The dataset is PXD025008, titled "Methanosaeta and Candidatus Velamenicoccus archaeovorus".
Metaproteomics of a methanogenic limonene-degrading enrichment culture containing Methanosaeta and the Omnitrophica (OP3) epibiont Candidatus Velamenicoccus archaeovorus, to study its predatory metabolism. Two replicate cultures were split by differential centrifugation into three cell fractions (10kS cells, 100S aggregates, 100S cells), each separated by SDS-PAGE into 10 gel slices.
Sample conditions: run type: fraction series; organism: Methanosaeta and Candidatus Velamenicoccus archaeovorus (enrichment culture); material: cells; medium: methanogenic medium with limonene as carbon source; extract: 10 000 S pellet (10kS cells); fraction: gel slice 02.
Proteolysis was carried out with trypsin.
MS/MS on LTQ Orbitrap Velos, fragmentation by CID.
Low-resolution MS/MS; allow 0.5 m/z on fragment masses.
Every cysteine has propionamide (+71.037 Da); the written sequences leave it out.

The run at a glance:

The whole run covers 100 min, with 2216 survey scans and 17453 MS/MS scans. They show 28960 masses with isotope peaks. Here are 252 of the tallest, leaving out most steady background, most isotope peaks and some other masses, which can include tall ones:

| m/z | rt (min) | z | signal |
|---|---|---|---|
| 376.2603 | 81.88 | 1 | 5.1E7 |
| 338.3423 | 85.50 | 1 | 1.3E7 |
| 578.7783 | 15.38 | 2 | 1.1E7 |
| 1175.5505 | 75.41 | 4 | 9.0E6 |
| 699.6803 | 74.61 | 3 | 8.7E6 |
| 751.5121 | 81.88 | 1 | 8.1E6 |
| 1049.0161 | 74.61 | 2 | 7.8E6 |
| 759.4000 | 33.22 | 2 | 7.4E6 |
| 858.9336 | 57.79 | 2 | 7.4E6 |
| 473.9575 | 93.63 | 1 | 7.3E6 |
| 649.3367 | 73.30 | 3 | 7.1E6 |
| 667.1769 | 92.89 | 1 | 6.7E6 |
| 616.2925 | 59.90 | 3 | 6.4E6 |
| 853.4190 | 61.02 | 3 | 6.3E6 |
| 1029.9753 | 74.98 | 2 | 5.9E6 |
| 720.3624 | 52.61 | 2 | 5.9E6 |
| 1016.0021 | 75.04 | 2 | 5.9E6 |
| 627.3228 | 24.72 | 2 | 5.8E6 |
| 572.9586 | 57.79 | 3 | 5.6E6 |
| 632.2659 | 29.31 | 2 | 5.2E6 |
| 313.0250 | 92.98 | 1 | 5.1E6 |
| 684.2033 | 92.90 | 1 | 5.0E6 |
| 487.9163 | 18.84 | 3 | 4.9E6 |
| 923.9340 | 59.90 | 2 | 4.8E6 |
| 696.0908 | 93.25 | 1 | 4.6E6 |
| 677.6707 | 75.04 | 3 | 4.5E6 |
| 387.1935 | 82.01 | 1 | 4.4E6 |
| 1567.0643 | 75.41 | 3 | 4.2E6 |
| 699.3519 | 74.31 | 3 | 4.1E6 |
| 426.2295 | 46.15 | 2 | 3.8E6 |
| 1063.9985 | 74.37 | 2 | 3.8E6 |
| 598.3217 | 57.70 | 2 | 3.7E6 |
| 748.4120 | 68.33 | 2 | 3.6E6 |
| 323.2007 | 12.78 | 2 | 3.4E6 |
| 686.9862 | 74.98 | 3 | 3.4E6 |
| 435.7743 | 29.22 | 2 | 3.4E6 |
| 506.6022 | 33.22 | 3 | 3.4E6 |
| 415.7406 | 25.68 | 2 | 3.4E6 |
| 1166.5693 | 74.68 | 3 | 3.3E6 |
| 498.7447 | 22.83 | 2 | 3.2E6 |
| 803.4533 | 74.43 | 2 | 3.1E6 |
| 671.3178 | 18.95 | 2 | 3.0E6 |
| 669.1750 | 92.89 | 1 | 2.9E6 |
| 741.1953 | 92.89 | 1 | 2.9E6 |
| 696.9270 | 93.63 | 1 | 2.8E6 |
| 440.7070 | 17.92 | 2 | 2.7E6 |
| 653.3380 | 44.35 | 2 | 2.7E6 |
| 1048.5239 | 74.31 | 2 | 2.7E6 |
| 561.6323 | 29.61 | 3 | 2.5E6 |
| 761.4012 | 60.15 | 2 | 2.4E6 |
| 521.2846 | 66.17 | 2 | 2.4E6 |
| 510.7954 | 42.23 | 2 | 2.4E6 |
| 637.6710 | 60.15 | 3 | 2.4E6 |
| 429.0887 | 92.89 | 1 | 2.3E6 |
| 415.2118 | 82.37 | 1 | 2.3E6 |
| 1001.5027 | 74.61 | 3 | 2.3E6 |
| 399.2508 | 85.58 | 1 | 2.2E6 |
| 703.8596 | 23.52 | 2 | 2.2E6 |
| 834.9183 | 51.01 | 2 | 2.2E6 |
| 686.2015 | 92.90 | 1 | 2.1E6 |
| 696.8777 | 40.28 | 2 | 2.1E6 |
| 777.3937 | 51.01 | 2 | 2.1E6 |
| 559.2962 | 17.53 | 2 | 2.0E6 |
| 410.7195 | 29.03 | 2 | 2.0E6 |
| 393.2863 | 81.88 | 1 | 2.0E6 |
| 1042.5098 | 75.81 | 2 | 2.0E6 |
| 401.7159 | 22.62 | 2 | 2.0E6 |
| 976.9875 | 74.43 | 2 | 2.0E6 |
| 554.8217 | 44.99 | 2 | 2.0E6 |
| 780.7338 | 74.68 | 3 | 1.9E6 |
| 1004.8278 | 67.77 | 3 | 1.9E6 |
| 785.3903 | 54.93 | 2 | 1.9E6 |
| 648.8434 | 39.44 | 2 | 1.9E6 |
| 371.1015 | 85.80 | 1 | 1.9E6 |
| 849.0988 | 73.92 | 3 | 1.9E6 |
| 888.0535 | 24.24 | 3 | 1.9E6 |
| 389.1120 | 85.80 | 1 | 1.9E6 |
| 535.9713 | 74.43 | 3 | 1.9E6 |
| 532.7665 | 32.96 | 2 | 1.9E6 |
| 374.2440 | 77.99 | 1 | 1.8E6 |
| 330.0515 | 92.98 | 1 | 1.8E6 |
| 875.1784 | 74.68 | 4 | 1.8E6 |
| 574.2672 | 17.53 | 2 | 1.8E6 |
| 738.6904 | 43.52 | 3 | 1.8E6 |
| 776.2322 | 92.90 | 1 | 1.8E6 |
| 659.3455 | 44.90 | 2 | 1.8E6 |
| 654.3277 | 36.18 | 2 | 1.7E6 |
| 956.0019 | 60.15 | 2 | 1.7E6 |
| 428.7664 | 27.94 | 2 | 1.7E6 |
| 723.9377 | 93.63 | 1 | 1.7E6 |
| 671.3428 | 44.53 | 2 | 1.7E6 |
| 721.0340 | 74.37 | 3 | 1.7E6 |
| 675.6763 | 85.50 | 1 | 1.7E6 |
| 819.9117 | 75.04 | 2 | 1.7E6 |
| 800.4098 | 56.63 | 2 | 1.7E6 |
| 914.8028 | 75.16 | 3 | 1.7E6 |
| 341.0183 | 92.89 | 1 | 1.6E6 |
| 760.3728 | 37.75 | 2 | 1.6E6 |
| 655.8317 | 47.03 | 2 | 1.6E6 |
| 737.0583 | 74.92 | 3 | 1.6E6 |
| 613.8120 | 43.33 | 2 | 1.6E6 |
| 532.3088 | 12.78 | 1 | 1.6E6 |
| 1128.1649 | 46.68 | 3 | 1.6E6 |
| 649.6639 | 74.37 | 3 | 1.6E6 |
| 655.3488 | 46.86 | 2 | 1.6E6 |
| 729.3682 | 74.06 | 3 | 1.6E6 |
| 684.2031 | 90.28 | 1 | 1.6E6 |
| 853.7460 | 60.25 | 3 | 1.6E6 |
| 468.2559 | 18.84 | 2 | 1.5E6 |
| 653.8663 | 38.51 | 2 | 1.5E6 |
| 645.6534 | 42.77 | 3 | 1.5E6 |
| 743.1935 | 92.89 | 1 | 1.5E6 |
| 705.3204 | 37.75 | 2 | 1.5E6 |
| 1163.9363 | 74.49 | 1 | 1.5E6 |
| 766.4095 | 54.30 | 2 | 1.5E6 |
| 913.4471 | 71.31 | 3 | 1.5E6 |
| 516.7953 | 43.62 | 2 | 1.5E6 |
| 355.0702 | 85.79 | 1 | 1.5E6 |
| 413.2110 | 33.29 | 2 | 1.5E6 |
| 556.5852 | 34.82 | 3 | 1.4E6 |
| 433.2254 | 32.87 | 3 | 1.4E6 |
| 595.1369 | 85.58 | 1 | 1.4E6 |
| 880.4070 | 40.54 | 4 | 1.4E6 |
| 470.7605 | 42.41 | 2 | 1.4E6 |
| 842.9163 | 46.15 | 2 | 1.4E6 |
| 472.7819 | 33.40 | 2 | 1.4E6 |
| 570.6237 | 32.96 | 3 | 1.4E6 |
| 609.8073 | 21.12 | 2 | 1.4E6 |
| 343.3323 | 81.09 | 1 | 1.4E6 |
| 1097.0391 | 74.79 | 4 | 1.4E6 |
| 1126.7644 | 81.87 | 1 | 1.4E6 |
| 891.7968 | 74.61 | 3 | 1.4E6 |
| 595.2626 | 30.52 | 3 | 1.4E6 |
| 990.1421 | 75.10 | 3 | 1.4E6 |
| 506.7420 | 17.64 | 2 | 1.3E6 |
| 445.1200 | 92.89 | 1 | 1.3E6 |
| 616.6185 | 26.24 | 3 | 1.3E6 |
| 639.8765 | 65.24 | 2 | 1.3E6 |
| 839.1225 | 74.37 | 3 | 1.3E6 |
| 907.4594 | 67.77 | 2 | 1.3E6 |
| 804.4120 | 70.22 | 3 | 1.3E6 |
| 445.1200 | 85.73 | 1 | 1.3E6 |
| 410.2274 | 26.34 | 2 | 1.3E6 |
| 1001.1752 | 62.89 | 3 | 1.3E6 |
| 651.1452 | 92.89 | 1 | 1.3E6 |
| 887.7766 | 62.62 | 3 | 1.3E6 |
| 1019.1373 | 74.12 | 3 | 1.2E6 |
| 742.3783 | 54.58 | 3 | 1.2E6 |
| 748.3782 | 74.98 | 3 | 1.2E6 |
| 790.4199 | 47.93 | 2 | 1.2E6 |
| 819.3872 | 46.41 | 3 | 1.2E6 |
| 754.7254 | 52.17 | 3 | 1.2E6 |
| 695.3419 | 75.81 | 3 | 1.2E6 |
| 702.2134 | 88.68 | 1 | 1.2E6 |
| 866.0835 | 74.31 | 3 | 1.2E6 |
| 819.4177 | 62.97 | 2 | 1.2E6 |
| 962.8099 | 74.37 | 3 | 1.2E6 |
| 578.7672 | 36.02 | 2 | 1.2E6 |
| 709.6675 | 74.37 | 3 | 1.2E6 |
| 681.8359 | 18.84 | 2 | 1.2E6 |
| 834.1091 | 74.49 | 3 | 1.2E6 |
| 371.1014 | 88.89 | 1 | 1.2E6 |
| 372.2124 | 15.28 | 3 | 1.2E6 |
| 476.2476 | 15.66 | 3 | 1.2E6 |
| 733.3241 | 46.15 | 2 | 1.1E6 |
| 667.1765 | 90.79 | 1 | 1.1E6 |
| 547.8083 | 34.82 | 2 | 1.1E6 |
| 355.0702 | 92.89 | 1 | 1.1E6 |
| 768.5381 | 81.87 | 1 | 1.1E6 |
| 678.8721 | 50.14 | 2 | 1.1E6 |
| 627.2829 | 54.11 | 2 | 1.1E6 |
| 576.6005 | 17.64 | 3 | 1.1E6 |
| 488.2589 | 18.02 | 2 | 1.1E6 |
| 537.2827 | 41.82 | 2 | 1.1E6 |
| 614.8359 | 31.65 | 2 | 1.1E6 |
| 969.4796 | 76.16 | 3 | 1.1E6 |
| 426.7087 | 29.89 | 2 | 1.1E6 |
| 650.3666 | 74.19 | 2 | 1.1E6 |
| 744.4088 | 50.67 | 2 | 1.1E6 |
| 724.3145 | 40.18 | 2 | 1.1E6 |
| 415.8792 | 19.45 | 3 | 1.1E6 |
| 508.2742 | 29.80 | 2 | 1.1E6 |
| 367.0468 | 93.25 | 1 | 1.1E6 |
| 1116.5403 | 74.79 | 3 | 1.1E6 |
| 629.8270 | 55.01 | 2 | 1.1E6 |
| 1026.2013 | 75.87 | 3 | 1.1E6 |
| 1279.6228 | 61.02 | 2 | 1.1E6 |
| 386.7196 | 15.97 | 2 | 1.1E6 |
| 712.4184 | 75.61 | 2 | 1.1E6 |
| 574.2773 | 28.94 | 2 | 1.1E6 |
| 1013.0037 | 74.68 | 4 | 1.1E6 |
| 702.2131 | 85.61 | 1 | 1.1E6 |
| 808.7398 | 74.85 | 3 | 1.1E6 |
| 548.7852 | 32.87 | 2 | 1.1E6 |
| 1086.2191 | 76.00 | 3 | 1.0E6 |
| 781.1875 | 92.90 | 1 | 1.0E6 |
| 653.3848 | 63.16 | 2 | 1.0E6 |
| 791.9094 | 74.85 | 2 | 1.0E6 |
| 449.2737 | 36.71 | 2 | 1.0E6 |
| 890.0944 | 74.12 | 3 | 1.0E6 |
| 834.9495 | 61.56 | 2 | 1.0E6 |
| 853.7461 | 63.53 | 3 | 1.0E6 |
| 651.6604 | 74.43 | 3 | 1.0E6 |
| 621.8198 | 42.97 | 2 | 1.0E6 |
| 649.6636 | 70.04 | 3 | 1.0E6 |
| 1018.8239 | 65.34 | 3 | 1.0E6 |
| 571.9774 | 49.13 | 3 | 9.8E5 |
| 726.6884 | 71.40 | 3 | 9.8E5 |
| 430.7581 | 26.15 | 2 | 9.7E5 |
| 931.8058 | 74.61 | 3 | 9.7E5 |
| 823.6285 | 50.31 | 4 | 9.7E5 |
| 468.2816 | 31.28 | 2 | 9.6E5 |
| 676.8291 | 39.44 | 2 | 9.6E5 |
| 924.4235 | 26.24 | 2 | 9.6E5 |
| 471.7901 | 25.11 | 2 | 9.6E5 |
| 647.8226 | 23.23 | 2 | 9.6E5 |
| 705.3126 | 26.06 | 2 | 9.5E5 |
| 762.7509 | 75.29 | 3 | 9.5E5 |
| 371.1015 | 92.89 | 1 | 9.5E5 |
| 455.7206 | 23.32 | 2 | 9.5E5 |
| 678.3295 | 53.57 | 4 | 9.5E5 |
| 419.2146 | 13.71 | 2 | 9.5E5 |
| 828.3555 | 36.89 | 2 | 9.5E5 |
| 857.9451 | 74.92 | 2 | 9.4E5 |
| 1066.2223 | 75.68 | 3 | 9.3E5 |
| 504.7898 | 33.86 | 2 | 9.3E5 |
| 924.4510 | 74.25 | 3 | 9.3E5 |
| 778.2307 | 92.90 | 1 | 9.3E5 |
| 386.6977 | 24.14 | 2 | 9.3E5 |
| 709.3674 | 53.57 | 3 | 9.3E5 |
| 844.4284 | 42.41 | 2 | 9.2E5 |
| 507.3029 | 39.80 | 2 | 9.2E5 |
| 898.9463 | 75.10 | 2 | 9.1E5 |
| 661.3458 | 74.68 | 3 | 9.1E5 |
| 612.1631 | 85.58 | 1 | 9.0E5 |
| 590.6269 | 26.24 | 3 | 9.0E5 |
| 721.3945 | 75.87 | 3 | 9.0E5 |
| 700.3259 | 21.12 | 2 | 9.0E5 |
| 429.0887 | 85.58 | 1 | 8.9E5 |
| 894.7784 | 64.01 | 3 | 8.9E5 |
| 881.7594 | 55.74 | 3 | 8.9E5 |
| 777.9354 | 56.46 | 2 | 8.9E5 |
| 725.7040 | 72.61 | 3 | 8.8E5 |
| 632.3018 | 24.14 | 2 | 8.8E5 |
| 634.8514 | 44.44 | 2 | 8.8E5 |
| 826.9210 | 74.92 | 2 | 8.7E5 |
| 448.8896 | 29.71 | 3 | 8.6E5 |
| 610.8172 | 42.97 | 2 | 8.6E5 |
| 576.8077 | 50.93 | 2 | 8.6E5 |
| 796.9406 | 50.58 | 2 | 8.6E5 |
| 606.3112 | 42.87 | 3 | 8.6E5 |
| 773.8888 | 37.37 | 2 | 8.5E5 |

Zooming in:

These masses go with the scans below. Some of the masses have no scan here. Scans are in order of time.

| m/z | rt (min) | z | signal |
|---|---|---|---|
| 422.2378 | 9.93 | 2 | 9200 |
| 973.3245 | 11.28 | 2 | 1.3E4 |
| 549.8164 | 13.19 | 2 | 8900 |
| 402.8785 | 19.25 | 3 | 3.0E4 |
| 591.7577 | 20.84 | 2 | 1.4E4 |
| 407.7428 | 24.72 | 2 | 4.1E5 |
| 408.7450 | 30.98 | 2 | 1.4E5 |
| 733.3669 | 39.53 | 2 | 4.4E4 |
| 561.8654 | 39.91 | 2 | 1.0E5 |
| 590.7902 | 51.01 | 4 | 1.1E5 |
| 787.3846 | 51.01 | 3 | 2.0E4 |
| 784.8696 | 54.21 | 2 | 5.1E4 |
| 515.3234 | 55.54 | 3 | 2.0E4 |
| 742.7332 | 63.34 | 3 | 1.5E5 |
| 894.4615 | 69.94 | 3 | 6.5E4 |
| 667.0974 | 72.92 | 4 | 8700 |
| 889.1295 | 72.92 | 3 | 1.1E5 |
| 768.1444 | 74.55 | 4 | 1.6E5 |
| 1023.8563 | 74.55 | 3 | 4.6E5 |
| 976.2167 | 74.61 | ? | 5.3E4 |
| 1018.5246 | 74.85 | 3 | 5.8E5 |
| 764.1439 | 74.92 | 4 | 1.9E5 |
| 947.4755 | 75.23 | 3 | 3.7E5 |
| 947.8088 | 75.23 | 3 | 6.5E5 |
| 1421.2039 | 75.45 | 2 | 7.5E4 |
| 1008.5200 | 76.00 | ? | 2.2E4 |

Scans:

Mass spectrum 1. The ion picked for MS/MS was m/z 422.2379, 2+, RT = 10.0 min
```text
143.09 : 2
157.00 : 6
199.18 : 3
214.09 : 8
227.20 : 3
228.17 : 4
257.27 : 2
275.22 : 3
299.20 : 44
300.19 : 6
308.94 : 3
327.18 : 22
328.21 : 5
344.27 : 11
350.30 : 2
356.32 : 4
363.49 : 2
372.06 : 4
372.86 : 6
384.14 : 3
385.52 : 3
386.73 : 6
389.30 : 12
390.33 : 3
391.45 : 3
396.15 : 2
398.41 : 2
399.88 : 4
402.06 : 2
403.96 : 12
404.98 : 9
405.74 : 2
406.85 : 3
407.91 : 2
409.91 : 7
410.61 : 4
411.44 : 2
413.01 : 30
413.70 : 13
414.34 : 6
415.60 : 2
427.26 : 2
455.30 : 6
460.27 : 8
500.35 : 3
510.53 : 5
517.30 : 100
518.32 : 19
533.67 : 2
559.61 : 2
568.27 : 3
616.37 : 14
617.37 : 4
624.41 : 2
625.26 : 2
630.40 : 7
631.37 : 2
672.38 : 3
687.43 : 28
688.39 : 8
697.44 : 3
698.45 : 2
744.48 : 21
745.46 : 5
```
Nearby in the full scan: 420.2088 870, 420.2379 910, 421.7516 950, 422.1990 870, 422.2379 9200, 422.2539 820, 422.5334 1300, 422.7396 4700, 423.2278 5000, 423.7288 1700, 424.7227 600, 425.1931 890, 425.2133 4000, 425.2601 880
Proposed sequence: VGGIGANQK 99%
Assigned peaks: 214.09 is b3, 275.22 is y2, 299.20 is a4, 327.18 is b4, 344.27 is y7 2+, 389.30 is y3, 390.33 is y3 13C, 413.01 is precursor-H2O 2+, 455.30 is b6, 460.27 is y4, 517.30 is y5, 518.32 is y5 13C, 630.40 is y6, 631.37 is y6 13C, 687.43 is y7, 688.39 is y7 13C, 697.44 is b8, 744.48 is y8, 745.46 is y8 13C

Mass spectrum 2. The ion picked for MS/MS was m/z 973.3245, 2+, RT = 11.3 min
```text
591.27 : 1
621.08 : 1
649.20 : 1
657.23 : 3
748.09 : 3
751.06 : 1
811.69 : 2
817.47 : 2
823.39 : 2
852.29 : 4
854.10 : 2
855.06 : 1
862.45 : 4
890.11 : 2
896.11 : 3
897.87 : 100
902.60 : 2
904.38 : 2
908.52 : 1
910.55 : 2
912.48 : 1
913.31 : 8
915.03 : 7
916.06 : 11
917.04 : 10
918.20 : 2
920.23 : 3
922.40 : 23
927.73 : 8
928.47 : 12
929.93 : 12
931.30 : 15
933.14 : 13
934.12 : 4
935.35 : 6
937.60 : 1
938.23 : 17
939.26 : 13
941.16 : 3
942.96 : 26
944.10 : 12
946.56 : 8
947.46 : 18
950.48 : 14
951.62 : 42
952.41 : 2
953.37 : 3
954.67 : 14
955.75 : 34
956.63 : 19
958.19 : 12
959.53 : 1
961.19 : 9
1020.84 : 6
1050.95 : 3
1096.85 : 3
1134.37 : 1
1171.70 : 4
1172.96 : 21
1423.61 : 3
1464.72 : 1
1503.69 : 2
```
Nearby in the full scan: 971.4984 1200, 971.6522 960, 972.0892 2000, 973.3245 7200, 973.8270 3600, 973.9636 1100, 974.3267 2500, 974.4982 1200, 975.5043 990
Proposed sequence: unassigned

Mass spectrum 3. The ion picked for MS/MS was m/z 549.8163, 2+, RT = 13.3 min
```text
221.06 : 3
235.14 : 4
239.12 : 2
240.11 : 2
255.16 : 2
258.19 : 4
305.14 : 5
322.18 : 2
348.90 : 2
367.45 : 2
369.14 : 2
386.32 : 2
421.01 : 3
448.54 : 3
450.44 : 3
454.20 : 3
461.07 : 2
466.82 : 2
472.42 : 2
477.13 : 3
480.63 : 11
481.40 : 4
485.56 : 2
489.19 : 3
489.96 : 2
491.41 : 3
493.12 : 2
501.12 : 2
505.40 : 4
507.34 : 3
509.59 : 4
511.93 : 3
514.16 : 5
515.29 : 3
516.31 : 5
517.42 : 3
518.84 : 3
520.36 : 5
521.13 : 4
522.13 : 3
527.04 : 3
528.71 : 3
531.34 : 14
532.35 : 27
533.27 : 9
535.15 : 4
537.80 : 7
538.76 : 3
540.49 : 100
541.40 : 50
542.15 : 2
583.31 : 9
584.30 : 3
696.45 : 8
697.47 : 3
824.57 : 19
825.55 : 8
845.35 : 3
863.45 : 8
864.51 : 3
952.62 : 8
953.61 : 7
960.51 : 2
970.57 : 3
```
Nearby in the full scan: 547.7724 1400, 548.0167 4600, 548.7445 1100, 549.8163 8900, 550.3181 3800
Proposed sequence: unidentified

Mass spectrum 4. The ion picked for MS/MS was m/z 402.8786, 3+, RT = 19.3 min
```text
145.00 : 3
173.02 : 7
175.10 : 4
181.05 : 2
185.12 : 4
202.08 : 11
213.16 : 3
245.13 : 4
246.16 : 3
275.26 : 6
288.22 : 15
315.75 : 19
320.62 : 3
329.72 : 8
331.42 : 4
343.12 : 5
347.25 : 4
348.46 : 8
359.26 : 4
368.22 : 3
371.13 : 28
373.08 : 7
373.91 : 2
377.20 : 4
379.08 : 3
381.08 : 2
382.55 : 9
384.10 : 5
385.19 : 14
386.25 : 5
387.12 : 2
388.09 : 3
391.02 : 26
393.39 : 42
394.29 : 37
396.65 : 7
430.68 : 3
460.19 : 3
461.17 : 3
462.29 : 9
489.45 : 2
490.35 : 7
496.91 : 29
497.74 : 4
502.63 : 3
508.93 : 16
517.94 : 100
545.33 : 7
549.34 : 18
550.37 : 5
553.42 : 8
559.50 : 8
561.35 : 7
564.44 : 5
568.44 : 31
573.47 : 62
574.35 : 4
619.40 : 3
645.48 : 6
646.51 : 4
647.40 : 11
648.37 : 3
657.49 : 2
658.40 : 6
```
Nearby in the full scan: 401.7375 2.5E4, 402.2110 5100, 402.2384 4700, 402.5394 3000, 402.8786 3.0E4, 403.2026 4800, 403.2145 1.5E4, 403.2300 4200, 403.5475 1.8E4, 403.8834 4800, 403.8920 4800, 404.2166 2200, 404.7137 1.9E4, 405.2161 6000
Proposed sequence: ATDKELSDSIK 99%
Assigned peaks: 288.22 is b3, 347.25 is y3, 462.29 is y4, 508.93 is y9-H2O 2+, 517.94 is y9 2+, 545.33 is b5, 549.34 is y5, 550.37 is y5 13C, 568.44 is y10 2+, 658.40 is b6

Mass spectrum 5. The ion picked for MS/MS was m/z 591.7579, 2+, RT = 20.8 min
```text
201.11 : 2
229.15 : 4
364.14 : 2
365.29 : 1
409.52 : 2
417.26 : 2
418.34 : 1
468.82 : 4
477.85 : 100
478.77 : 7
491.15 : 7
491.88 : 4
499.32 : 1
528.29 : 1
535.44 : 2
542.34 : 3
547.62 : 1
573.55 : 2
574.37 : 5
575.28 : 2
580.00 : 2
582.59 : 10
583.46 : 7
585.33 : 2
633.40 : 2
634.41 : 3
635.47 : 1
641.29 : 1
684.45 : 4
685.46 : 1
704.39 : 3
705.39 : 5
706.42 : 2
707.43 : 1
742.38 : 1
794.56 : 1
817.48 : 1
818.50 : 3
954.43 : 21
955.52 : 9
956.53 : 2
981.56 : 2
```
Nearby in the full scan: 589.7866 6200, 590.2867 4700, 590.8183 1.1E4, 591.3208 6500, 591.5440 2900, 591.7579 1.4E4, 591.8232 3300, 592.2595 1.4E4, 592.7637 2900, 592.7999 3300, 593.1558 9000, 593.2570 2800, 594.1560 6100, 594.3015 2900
Proposed sequence: VEPDTYECR 95%
Assigned peaks: 229.15 is b2, 468.82 is y7-H2O 2+, 477.85 is y7 2+, 582.59 is precursor-H2O 2+, 705.39 is b6, 706.42 is b6 13C, 954.43 is y7, 955.52 is y7 13C

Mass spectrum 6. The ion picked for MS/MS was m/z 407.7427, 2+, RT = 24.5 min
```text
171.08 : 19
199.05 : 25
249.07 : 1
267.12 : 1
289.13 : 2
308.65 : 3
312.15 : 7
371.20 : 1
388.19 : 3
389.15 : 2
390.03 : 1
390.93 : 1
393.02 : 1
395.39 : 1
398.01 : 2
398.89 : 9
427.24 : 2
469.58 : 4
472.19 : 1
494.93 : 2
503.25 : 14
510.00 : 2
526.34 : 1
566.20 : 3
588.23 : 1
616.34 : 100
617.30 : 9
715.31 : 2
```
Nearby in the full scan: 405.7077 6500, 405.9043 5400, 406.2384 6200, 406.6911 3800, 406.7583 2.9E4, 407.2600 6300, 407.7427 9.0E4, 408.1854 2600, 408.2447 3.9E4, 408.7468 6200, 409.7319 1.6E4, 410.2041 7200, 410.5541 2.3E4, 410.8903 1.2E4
Proposed sequence: VVLDVNR 99%
Assigned peaks: 171.08 is a2, 199.05 is b2, 289.13 is y2, 308.65 is y5 2+, 312.15 is b3, 388.19 is y3, 398.89 is precursor-H2O 2+, 427.24 is b4, 503.25 is y4, 526.34 is b5, 616.34 is y5, 617.30 is y5 13C

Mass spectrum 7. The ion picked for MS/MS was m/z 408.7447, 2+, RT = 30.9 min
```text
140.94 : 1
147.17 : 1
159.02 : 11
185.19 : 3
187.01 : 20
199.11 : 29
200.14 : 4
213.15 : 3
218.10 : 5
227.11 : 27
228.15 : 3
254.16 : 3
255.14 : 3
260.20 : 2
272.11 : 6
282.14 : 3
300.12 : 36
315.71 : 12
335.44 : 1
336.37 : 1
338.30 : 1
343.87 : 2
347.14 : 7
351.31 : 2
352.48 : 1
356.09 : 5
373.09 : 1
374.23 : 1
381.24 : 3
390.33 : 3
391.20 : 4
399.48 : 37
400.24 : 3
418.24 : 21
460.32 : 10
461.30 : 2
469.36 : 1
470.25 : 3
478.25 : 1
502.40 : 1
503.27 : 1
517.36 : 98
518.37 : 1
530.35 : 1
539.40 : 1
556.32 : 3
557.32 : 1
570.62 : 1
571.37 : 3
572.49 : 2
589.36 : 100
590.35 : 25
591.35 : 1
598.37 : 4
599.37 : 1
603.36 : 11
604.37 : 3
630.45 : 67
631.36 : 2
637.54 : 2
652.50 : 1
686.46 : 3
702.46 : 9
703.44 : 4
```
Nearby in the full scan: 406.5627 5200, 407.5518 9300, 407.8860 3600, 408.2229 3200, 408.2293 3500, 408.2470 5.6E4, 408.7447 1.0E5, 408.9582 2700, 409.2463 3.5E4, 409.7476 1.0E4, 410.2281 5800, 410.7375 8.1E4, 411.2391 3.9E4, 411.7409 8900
Proposed sequence: DAIVASLK 99%
Assigned peaks: 159.02 is a2, 187.01 is b2, 272.11 is a3, 282.14 is b3-H2O, 300.12 is b3, 315.71 is y6 2+, 347.14 is y3, 351.31 is y7 2+, 381.24 is b4-H2O, 399.48 is precursor-H2O 2+, 418.24 is y4, 470.25 is b5, 517.36 is y5, 518.37 is y5 13C, 630.45 is y6, 631.36 is y6 13C

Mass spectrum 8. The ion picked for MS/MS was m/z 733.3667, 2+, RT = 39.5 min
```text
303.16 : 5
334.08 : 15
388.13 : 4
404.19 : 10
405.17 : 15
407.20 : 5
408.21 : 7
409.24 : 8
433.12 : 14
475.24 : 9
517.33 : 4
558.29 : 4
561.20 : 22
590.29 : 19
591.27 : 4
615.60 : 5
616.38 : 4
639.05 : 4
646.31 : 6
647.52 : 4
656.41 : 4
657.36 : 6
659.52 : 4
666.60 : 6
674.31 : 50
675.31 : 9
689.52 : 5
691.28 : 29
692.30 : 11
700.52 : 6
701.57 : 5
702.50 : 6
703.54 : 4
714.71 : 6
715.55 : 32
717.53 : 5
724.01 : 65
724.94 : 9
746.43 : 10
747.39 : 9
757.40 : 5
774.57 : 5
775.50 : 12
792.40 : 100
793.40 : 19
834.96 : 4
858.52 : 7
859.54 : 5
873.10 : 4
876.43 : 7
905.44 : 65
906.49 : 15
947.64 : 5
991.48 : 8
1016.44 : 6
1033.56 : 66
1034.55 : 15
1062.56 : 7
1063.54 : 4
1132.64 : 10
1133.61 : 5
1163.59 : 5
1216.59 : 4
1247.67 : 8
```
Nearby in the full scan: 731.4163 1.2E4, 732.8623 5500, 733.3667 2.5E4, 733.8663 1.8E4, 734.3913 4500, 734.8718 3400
Proposed sequence: FADVQITTDATAGR 99%
Assigned peaks: 303.16 is y3, 334.08 is b3, 404.19 is y4, 405.17 is a4, 433.12 is b4, 475.24 is y5, 517.33 is y10 2+, 561.20 is b5, 590.29 is y6, 591.27 is y6 13C, 646.31 is a6, 656.41 is b6-H2O, 657.36 is b6-NH3, 674.31 is b6, 675.31 is b6 13C, 691.28 is y7, 692.30 is y7 13C, 724.01 is precursor-H2O 2+, 757.40 is b7-H2O, 775.50 is b7, 792.40 is y8, 793.40 is y8 13C, 858.52 is b8-H2O, 876.43 is b8, 905.44 is y9, 906.49 is y9 13C, 991.48 is b9, 1016.44 is y10-NH3, 1033.56 is y10, 1034.55 is y10 13C, 1062.56 is b10, 1063.54 is b10 13C, 1132.64 is y11, 1133.61 is y11 13C, 1163.59 is b11, 1216.59 is b12-H2O, 1247.67 is y12

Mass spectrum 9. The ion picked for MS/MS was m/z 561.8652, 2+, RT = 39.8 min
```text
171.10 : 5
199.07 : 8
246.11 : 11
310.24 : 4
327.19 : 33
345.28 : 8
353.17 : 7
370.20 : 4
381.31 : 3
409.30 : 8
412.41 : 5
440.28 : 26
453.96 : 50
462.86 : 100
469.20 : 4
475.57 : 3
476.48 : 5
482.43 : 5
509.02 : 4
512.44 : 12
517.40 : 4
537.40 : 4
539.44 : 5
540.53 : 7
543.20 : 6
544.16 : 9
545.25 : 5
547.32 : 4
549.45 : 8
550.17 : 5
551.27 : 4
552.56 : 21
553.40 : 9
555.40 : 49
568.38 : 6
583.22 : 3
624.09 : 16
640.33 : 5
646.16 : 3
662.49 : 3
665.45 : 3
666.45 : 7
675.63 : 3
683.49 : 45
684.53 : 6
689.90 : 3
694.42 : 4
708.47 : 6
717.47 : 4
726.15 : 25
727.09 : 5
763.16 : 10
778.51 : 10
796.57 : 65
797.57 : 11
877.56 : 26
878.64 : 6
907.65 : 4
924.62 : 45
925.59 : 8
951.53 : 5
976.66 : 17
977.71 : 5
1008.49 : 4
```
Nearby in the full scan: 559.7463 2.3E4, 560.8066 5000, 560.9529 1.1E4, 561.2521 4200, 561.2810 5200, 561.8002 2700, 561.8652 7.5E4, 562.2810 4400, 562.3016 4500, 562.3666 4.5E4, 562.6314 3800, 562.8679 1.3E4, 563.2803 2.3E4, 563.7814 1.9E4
Proposed sequence: VVQLQPIVVK 99%
Assigned peaks: 171.10 is a2, 199.07 is b2, 246.11 is y2, 310.24 is b3-NH3, 327.19 is b3, 345.28 is y3, 412.41 is a4, 440.28 is b4, 462.86 is y8 2+, 512.44 is y9 2+, 537.40 is y5-H2O, 555.40 is y5, 568.38 is b5, 665.45 is b6, 666.45 is y6-NH3, 683.49 is y6, 684.53 is y6 13C, 778.51 is b7, 796.57 is y7, 797.57 is y7 13C, 877.56 is b8, 878.64 is b8 13C, 907.65 is y8-NH3, 924.62 is y8, 925.59 is y8 13C, 976.66 is b9, 977.71 is b9 13C

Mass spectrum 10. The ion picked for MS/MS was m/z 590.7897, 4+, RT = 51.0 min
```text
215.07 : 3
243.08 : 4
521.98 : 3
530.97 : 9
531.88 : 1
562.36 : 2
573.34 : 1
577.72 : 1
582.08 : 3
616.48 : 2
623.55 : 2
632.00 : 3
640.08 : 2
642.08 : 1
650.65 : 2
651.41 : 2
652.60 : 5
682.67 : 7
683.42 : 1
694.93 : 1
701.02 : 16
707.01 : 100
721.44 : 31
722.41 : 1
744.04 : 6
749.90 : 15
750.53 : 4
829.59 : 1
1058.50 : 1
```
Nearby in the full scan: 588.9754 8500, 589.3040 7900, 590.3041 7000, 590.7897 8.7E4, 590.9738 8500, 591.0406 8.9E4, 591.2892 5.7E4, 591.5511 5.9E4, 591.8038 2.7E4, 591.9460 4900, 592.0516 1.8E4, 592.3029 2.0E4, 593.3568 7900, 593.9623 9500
Proposed sequence: IEYSKDNFTSDFHTIATGVSK 90%
Assigned peaks: 215.07 is a2, 243.08 is b2, 521.98 is y10-H2O 2+, 530.97 is y10 2+, 632.00 is y12 2+, 652.60 is y18 3+, 682.67 is y13 2+, 701.02 is y19-H2O 3+ or y19-NH3 3+, 707.01 is y19 3+, 749.90 is y20 3+

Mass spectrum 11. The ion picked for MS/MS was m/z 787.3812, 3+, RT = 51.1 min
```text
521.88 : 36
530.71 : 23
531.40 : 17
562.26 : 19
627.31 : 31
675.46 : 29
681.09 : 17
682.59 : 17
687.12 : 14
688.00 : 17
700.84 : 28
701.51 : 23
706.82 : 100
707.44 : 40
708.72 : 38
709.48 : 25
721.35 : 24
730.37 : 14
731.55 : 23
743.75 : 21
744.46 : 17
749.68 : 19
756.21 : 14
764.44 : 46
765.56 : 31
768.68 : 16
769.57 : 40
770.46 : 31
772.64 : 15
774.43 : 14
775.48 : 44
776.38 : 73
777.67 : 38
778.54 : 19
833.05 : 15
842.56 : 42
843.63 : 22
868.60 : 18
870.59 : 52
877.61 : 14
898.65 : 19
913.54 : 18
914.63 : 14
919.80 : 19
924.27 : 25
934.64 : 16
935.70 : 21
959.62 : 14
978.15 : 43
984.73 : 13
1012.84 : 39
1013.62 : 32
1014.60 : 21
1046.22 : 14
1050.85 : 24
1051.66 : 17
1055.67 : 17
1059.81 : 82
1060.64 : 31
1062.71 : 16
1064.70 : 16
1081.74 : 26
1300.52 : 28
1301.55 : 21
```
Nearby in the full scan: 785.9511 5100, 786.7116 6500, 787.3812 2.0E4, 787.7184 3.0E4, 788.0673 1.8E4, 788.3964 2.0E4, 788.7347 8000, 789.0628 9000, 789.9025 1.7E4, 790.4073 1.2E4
The same neutral mass as scan 10, at another charge and at about the same time. The peaks in common include that scan's y10 2+, y13 2+ and y19 3+.
Proposed sequence: IEYSKDNFTSDFHTIATGVSK 99%
Assigned peaks: 530.71 is y10 2+, 562.26 is y6, 675.46 is y7, 682.59 is y13 2+, 706.82 is y19 3+, 756.21 is y14 2+, 776.38 is y8, 870.59 is y16 2+, 913.54 is y9, 934.64 is y17 2+, 935.70 is b16 2+, 978.15 is y18 2+, 1059.81 is y19 2+, 1300.52 is b11, 1301.55 is b11 13C

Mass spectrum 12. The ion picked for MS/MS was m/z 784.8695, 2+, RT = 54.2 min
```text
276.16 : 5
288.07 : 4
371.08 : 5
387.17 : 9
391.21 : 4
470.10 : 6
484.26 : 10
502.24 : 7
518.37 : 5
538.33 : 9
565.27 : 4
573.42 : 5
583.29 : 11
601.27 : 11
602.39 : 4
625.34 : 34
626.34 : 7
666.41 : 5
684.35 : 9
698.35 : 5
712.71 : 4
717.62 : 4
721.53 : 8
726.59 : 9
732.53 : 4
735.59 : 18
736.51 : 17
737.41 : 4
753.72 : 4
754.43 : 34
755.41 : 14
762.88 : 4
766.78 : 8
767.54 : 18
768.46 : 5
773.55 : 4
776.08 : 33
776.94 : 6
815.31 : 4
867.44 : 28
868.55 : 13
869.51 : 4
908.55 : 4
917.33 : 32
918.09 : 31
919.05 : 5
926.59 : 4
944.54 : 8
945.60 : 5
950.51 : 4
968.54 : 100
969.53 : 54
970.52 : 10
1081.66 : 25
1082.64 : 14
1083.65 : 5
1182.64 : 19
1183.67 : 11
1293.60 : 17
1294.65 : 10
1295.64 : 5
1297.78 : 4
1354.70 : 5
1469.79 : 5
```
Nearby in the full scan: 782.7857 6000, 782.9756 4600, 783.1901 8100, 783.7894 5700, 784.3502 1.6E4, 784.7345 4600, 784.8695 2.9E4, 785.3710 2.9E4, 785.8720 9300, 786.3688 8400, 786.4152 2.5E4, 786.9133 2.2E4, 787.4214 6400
Proposed sequence: VN(+0.98)GDTITLESFDEK 98%
Assigned peaks: 276.16 is y2, 387.17 is b4, 391.21 is y3, 470.10 is b5-H2O, 538.33 is y4, 573.42 is a6, 583.29 is b6-H2O, 601.27 is b6, 602.39 is b6 13C, 625.34 is y5, 626.34 is y5 13C, 684.35 is b7-H2O, 726.59 is y13-H2O 2+, 735.59 is y13 2+, 754.43 is y6, 755.41 is y6 13C, 776.08 is precursor-H2O 2+, 867.44 is y7, 868.55 is y7 13C, 926.59 is b9-H2O, 944.54 is b9, 945.60 is b9 13C, 950.51 is y8-H2O, 968.54 is y8, 969.53 is y8 13C, 1081.66 is y9, 1082.64 is y9 13C, 1182.64 is y10, 1183.67 is y10 13C, 1293.60 is b12, 1294.65 is b12 13C, 1297.78 is y11, 1354.70 is y12, 1469.79 is y13

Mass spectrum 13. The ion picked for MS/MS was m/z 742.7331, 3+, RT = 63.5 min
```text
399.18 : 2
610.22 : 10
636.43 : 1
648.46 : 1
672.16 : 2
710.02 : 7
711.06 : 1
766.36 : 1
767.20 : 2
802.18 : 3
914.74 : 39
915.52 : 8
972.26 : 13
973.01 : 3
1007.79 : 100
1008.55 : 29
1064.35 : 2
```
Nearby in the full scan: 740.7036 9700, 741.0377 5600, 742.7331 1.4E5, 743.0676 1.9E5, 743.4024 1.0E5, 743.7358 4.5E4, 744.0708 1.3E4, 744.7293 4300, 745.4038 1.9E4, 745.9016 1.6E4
Proposed sequence: VIADPQAIFGQETDLIRPSR 90%
Assigned peaks: 399.18 is b4, 610.22 is y16 3+, 802.18 is y14 2+, 914.74 is y16 2+, 972.26 is y17 2+, 1007.79 is y18 2+, 1064.35 is y19 2+

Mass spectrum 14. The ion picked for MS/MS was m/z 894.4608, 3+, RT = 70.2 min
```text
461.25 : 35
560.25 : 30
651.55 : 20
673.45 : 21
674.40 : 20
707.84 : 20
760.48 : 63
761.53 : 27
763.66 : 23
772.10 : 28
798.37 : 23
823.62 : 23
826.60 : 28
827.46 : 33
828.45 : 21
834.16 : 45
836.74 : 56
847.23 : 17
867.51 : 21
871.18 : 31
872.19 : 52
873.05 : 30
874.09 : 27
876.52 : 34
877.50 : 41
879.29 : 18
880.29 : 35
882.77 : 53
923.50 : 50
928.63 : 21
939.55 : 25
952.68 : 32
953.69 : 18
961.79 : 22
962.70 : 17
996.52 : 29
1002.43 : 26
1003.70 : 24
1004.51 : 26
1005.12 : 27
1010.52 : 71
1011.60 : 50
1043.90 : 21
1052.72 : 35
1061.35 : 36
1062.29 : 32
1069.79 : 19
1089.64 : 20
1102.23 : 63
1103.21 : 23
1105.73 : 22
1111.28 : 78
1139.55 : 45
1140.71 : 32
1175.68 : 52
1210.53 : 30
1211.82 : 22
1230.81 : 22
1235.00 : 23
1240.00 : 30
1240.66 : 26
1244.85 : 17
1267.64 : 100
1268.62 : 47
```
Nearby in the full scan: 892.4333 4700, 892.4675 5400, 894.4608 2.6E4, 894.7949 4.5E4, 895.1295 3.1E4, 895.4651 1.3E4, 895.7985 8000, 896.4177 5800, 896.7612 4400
Proposed sequence: LKDINELLM(+15.99)GTGIGAESYSLVEQGK 99%
Assigned peaks: 461.25 is y4, 560.25 is y5, 651.55 is b12 2+, 673.45 is y6, 707.84 is b13 2+, 760.48 is y7, 761.53 is y7 13C, 772.10 is b15 2+, 798.37 is y16 2+, 826.60 is b7, 836.74 is b16 2+, 872.19 is y17 2+, 880.29 is b17 2+, 923.50 is y8, 928.63 is y18 2+, 939.55 is b8, 961.79 is b18 2+, 1005.12 is b19 2+, 1010.52 is y9, 1011.60 is y9 13C, 1111.28 is b21 2+, 1139.55 is y10, 1140.71 is y10 13C, 1175.68 is b22 2+, 1210.53 is y11, 1230.81 is b23-H2O 2+, 1240.00 is b23 2+, 1267.64 is y12, 1268.62 is y12 13C

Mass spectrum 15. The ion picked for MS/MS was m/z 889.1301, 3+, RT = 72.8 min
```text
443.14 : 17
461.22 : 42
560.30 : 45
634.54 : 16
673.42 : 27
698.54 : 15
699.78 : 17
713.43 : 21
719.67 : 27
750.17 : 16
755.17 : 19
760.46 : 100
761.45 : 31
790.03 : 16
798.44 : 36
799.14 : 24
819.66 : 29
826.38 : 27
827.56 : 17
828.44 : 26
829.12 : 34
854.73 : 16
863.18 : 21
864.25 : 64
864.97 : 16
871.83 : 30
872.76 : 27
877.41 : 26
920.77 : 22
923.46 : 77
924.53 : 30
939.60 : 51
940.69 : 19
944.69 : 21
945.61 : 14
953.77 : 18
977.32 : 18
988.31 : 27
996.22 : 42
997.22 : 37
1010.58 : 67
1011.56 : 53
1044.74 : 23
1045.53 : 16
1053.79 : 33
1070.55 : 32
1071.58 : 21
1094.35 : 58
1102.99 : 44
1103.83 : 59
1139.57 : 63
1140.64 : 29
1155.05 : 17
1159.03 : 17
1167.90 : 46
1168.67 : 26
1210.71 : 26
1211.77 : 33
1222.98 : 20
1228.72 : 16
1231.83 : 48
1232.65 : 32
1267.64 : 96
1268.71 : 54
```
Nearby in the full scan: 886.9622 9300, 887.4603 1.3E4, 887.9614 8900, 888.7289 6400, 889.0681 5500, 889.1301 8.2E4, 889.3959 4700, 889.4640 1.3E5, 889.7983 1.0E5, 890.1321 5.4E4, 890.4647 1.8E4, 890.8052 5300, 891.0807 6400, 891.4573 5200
Against scan 14, this peptide measures about 15.99 Da lighter. Shared peaks include scan 14's y5, y6, y7, y8, y9, y10, y12 and y16 2+. Shifted by that mass, divided by the ion's charge: that scan's b13 2+ to 699.78, b16 2+ to 828.44, b17 2+ to 871.83, b18 2+ to 953.77, b21 2+ to 1102.99.
Proposed sequence: LKDINELLMGTGIGAESYSLVEQGK 99%
Assigned peaks: 461.22 is y4, 560.30 is y5, 634.54 is y12 2+ or b12-H2O 2+, 673.42 is y6, 699.78 is b13 2+, 713.43 is b6, 719.67 is y14 2+ or b14-H2O 2+, 760.46 is y7, 761.45 is y7 13C, 798.44 is y16 2+, 819.66 is b16-H2O 2+, 826.38 is b7, 827.56 is b7 13C, 828.44 is b16 2+, 864.25 is y17 2+, 871.83 is b17 2+, 920.77 is y18 2+, 923.46 is y8, 924.53 is y8 13C, 939.60 is b8, 940.69 is b8 13C, 944.69 is b18-H2O 2+, 953.77 is b18 2+, 977.32 is y19 2+, 1010.58 is y9, 1011.56 is y9 13C, 1044.74 is b20-H2O 2+, 1053.79 is b20 2+, 1070.55 is b9, 1071.58 is b9 13C, 1102.99 is b21 2+, 1139.57 is y10, 1140.64 is y10 13C, 1155.05 is y22 2+, 1167.90 is b22 2+, 1210.71 is b11-H2O or y11, 1228.72 is b11, 1231.83 is b23 2+, 1267.64 is y12, 1268.71 is y12 13C

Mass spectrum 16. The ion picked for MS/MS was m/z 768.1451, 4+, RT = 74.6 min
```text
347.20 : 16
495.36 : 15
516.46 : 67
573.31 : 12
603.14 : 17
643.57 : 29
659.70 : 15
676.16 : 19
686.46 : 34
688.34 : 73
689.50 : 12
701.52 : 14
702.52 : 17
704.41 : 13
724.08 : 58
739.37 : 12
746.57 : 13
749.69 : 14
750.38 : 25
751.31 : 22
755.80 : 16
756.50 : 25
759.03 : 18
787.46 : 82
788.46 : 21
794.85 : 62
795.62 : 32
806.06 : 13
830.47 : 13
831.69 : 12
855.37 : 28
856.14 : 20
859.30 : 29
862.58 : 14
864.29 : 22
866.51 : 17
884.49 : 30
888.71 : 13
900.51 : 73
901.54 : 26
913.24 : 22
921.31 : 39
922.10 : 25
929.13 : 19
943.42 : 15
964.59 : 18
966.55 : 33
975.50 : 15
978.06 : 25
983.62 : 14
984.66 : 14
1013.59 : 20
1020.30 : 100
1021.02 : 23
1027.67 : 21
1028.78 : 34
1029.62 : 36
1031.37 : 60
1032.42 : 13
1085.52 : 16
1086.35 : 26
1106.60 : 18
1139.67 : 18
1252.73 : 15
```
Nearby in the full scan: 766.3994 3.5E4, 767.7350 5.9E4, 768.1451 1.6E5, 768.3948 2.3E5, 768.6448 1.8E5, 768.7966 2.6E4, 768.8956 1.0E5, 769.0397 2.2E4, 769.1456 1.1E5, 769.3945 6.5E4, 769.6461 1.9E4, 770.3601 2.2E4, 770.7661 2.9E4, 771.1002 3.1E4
Proposed sequence: LPQGVEM(+15.99)IM(+15.99)PGDNITVEAELIVPIAMEK 90%
Assigned peaks: 495.36 is b5, 516.46 is b9 2+, 573.31 is y5-H2O, 688.34 is y6, 689.50 is y6 13C, 787.46 is y7, 788.46 is y7 13C, 806.06 is b15-H2O 2+, 855.37 is b16-H2O 2+, 884.49 is b8, 900.51 is y8, 901.54 is y8 13C, 929.13 is b17 2+, 964.59 is b18 2+, 1013.59 is y9, 1020.30 is y19 2+, 1028.78 is b19 2+, 1031.37 is b9, 1032.42 is b9 13C, 1085.52 is b20 2+

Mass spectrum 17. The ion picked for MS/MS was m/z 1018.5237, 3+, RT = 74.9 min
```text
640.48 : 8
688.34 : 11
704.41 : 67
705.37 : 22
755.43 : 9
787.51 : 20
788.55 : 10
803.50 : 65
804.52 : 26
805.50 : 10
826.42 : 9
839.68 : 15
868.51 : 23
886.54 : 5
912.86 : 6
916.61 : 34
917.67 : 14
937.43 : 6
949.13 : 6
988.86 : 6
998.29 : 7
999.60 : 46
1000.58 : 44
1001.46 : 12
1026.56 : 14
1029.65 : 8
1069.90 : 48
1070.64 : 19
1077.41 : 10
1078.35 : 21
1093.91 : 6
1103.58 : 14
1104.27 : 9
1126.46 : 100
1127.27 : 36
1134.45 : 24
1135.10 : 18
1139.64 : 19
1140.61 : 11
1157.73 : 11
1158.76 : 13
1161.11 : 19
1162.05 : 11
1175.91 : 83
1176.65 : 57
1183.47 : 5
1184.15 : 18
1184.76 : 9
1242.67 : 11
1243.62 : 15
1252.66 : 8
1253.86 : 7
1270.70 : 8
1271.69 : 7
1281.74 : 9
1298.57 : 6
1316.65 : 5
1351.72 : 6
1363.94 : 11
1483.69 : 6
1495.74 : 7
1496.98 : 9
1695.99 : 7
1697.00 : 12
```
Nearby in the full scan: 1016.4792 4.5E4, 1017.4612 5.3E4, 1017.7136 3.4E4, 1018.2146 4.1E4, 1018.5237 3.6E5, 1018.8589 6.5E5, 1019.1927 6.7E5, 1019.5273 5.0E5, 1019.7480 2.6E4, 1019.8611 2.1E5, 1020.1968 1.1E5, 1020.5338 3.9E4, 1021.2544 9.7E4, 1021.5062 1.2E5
Proposed sequence: LPQGVEMIMPGDNITVEAELIVPIAM(+15.99)EK 90%
Assigned peaks: 704.41 is y6, 705.37 is y6 13C, 755.43 is b7, 803.50 is y7, 804.52 is y7 13C, 839.68 is b16-H2O 2+, 868.51 is b8, 912.86 is b17 2+, 916.61 is y8, 917.67 is y8 13C, 999.60 is b9, 1029.65 is y9, 1069.90 is b20 2+, 1093.91 is y20 2+, 1126.46 is b21 2+, 1158.76 is y10, 1175.91 is b22 2+, 1495.74 is b14, 1695.99 is b16

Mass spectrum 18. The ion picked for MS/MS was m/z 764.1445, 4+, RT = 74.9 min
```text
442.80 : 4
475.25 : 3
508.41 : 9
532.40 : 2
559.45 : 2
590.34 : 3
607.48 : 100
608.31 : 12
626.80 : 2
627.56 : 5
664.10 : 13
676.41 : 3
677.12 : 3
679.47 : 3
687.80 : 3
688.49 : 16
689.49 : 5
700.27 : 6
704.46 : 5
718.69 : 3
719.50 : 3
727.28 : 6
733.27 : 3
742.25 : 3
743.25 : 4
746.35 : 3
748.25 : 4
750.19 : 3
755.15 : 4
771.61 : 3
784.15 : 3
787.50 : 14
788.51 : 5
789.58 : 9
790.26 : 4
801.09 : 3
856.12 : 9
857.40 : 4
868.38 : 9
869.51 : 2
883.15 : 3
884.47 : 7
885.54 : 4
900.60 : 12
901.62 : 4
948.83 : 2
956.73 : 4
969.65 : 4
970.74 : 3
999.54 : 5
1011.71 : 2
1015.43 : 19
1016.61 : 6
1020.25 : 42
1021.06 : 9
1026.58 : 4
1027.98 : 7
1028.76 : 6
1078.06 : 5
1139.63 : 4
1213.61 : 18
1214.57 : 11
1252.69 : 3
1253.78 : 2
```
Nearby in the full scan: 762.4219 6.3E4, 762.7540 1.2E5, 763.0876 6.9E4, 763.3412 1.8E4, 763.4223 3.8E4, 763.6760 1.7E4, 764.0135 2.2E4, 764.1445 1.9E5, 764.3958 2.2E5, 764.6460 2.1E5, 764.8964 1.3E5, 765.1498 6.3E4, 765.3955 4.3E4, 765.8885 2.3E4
Relative to scan 16, the neutral mass is about 16.00 Da lighter. Shared peaks include that scan's b8, y6, y7, y8 and y19 2+. Moved by the same mass, divided by the ion's charge: that scan's b9 to 1015.43, b9 2+ to 508.41.
Proposed sequence: LPQGVEM(+15.99)IMPGDNITVEAELIVPIAMEK 60% / LPQGVEMIM(+15.99)PGDNITVEAELIVPIAMEK 30%
Too few site-determining ions to place the modification firmly.
Assigned peaks for the leading candidate: 508.41 is b9 2+, 607.48 is y11 2+, 688.49 is y6, 689.49 is y6 13C, 787.50 is y7, 788.51 is y7 13C, 884.47 is b8, 900.60 is y8, 901.62 is y8 13C, 1015.43 is b9, 1016.61 is b9 13C, 1020.25 is y19 2+, 1213.61 is y11, 1214.57 is y11 13C

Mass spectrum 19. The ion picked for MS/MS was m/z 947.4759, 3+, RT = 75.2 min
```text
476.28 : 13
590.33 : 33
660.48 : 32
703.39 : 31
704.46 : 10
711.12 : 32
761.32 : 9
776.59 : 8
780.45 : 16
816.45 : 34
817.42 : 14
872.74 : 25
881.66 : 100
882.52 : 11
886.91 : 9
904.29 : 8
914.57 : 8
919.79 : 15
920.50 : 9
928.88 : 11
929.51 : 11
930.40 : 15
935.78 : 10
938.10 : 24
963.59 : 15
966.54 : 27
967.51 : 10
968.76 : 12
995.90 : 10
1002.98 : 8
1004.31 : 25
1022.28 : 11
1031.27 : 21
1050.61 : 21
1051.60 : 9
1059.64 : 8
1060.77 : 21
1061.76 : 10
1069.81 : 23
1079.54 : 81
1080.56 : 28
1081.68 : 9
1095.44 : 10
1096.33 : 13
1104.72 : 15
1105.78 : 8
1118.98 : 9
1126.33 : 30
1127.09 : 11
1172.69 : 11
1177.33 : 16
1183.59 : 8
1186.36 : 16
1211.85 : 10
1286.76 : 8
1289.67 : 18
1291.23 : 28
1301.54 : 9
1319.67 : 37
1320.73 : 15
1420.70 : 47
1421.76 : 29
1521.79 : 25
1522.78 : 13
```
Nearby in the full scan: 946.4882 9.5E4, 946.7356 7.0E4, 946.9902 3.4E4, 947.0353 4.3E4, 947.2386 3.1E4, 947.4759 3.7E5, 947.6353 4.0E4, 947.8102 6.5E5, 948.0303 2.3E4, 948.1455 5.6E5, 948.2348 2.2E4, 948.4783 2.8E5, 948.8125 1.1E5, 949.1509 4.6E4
Proposed sequence: IQEVYFGELPLMTPTASFIINGDER 99%
Assigned peaks: 476.28 is y4, 590.33 is y5, 660.48 is y12 2+, 703.39 is y6, 704.46 is y6 13C, 711.12 is y13 2+ or b12 2+, 761.32 is b13 2+, 776.59 is y14 2+, 780.45 is b6, 816.45 is y7, 817.42 is y7 13C, 881.66 is y16 2+, 938.10 is y17 2+, 963.59 is y8, 966.54 is b8, 967.51 is b8 13C, 1031.27 is y19 2+, 1050.61 is y9, 1060.77 is b19-H2O 2+, 1069.81 is b19 2+, 1079.54 is b9, 1080.56 is b9 13C, 1104.72 is y20 2+, 1126.33 is b20 2+, 1183.59 is b21 2+, 1186.36 is y21 2+, 1211.85 is b22 2+, 1289.67 is b11, 1319.67 is y12, 1320.73 is y12 13C, 1420.70 is y13 or b12, 1521.79 is b13, 1522.78 is b13 13C

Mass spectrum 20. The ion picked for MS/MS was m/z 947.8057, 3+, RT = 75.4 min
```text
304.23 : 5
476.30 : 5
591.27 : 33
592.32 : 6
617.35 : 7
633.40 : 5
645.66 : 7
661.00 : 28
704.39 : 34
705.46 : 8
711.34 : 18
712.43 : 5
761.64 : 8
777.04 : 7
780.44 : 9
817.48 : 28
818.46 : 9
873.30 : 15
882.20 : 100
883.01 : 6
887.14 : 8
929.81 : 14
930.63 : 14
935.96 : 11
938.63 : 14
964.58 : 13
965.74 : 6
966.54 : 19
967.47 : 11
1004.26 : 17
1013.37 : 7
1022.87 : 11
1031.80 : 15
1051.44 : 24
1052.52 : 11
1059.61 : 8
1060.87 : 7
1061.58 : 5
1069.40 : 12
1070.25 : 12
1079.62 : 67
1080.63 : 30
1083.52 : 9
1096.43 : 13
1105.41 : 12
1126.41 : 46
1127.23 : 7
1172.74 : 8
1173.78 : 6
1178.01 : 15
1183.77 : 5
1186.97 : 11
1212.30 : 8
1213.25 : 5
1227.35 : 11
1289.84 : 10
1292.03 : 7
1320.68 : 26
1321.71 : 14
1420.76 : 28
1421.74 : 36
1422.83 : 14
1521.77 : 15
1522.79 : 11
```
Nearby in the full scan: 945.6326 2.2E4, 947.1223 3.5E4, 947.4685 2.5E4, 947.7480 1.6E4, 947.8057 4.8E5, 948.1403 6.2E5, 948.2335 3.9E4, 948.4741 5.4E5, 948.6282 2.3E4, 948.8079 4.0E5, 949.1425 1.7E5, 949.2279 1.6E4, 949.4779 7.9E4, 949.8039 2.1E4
Compared with scan 19, the neutral mass is about 0.99 Da heavier. Recurring here: that scan's b13, b13 2+, b19 2+, b20 2+, b21 2+, b22 2+, y4 and y14 2+.
Proposed sequence: IQEVYFGELPLMTPTASFIIN(+0.98)GDER 98%
Assigned peaks: 304.23 is y2, 476.30 is y4, 591.27 is y5, 592.32 is y5 13C, 633.40 is b5, 661.00 is y12 2+, 704.39 is y6, 705.46 is y6 13C, 711.34 is y13 2+, 761.64 is b13 2+, 777.04 is y14 2+, 780.44 is b6, 817.48 is y7, 818.46 is y7 13C, 882.20 is y16 2+, 887.14 is b16-H2O 2+, 930.63 is b17-H2O 2+, 938.63 is y17 2+, 964.58 is y8, 965.74 is y8 13C, 966.54 is b8, 967.47 is b8 13C, 1004.26 is b18-H2O 2+, 1031.80 is y19 2+, 1051.44 is y9, 1052.52 is y9 13C, 1061.58 is b9-H2O, 1069.40 is b19 2+, 1079.62 is b9, 1080.63 is b9 13C, 1105.41 is y20 2+, 1126.41 is b20 2+, 1183.77 is b21 2+, 1186.97 is y21 2+, 1212.30 is b22 2+, 1227.35 is y22-H2O 2+, 1289.84 is b11, 1320.68 is y12, 1321.71 is y12 13C, 1420.76 is b12, 1421.74 is y13, 1422.83 is y13 13C, 1521.77 is b13, 1522.79 is b13 13C

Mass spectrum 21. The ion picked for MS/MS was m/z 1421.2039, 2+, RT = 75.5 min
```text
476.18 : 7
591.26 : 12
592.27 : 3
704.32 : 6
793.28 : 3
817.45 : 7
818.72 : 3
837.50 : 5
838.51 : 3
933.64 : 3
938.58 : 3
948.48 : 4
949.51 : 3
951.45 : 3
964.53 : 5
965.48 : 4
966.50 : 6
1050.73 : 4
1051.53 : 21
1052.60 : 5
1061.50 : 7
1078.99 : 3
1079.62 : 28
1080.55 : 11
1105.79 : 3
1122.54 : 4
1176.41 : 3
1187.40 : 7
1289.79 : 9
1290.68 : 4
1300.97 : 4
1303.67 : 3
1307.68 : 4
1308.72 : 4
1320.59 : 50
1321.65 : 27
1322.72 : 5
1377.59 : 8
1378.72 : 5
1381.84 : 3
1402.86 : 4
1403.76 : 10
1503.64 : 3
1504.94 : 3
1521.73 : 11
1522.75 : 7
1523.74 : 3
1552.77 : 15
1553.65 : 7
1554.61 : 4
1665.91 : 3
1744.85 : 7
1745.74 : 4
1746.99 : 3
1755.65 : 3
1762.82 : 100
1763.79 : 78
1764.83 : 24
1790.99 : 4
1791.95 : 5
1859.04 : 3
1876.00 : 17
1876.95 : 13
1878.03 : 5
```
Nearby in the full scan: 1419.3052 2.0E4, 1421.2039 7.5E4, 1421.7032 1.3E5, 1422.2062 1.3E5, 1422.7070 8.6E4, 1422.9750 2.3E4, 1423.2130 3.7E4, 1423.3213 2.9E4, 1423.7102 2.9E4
Same neutral mass as scan 20, in a different charge state and at about the same time. Recurring here: that scan's b13, y4, y5, y6, y7, y8, y9 and y12.
Proposed sequence: IQEVYFGELPLMTPTASFIIN(+0.98)GDER 98%
Assigned peaks: 476.18 is y4, 591.26 is y5, 592.27 is y5 13C, 704.32 is y6, 817.45 is y7, 837.50 is b7, 838.51 is b7 13C, 948.48 is b8-H2O, 964.53 is y8, 966.50 is b8, 1051.53 is y9, 1052.60 is y9 13C, 1061.50 is b9-H2O, 1079.62 is b9, 1080.55 is b9 13C, 1122.54 is y10, 1289.79 is b11, 1290.68 is b11 13C, 1303.67 is y12-NH3, 1320.59 is y12, 1321.65 is y12 13C, 1402.86 is b12-H2O, 1403.76 is b12-NH3, 1521.73 is b13, 1522.75 is b13 13C, 1552.77 is y14, 1553.65 is y14 13C, 1665.91 is y15, 1744.85 is y16-H2O, 1745.74 is y16-H2O 13C, 1762.82 is y16, 1763.79 is y16 13C, 1790.99 is b16, 1791.95 is b16 13C, 1859.04 is y17-NH3, 1876.00 is y17, 1876.95 is y17 13C

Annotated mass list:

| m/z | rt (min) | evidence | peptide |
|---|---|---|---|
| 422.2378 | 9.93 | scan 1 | VGGIGANQK |
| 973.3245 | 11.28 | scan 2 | unknown |
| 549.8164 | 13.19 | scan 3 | unknown |
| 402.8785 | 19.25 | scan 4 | ATDKELSDSIK |
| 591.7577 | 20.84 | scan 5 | VEPDTYECR |
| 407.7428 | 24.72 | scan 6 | VVLDVNR |
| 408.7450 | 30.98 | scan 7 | DAIVASLK |
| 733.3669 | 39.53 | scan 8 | FADVQITTDATAGR |
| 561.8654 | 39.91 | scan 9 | VVQLQPIVVK |
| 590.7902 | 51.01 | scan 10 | IEYSKDNFTSDFHTIATGVSK |
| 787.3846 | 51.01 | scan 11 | IEYSKDNFTSDFHTIATGVSK |
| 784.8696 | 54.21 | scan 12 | VN(+0.98)GDTITLESFDEK |
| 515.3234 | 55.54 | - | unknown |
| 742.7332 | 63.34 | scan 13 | VIADPQAIFGQETDLIRPSR |
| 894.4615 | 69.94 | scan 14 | LKDINELLM(+15.99)GTGIGAESYSLVEQGK |
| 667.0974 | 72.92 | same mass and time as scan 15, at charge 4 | LKDINELLMGTGIGAESYSLVEQGK |
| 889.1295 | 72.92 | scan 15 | LKDINELLMGTGIGAESYSLVEQGK |
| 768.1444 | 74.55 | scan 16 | LPQGVEM(+15.99)IM(+15.99)PGDNITVEAELIVPIAMEK |
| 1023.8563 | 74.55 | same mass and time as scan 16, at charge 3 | LPQGVEM(+15.99)IM(+15.99)PGDNITVEAELIVPIAMEK |
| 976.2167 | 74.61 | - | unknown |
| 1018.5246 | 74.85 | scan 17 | LPQGVEMIMPGDNITVEAELIVPIAM(+15.99)EK |
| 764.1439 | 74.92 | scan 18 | LPQGVEM(+15.99)IMPGDNITVEAELIVPIAMEK (site uncertain) |
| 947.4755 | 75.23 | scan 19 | IQEVYFGELPLMTPTASFIINGDER |
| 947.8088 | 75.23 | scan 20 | IQEVYFGELPLMTPTASFIIN(+0.98)GDER |
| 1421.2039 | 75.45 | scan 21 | IQEVYFGELPLMTPTASFIIN(+0.98)GDER |
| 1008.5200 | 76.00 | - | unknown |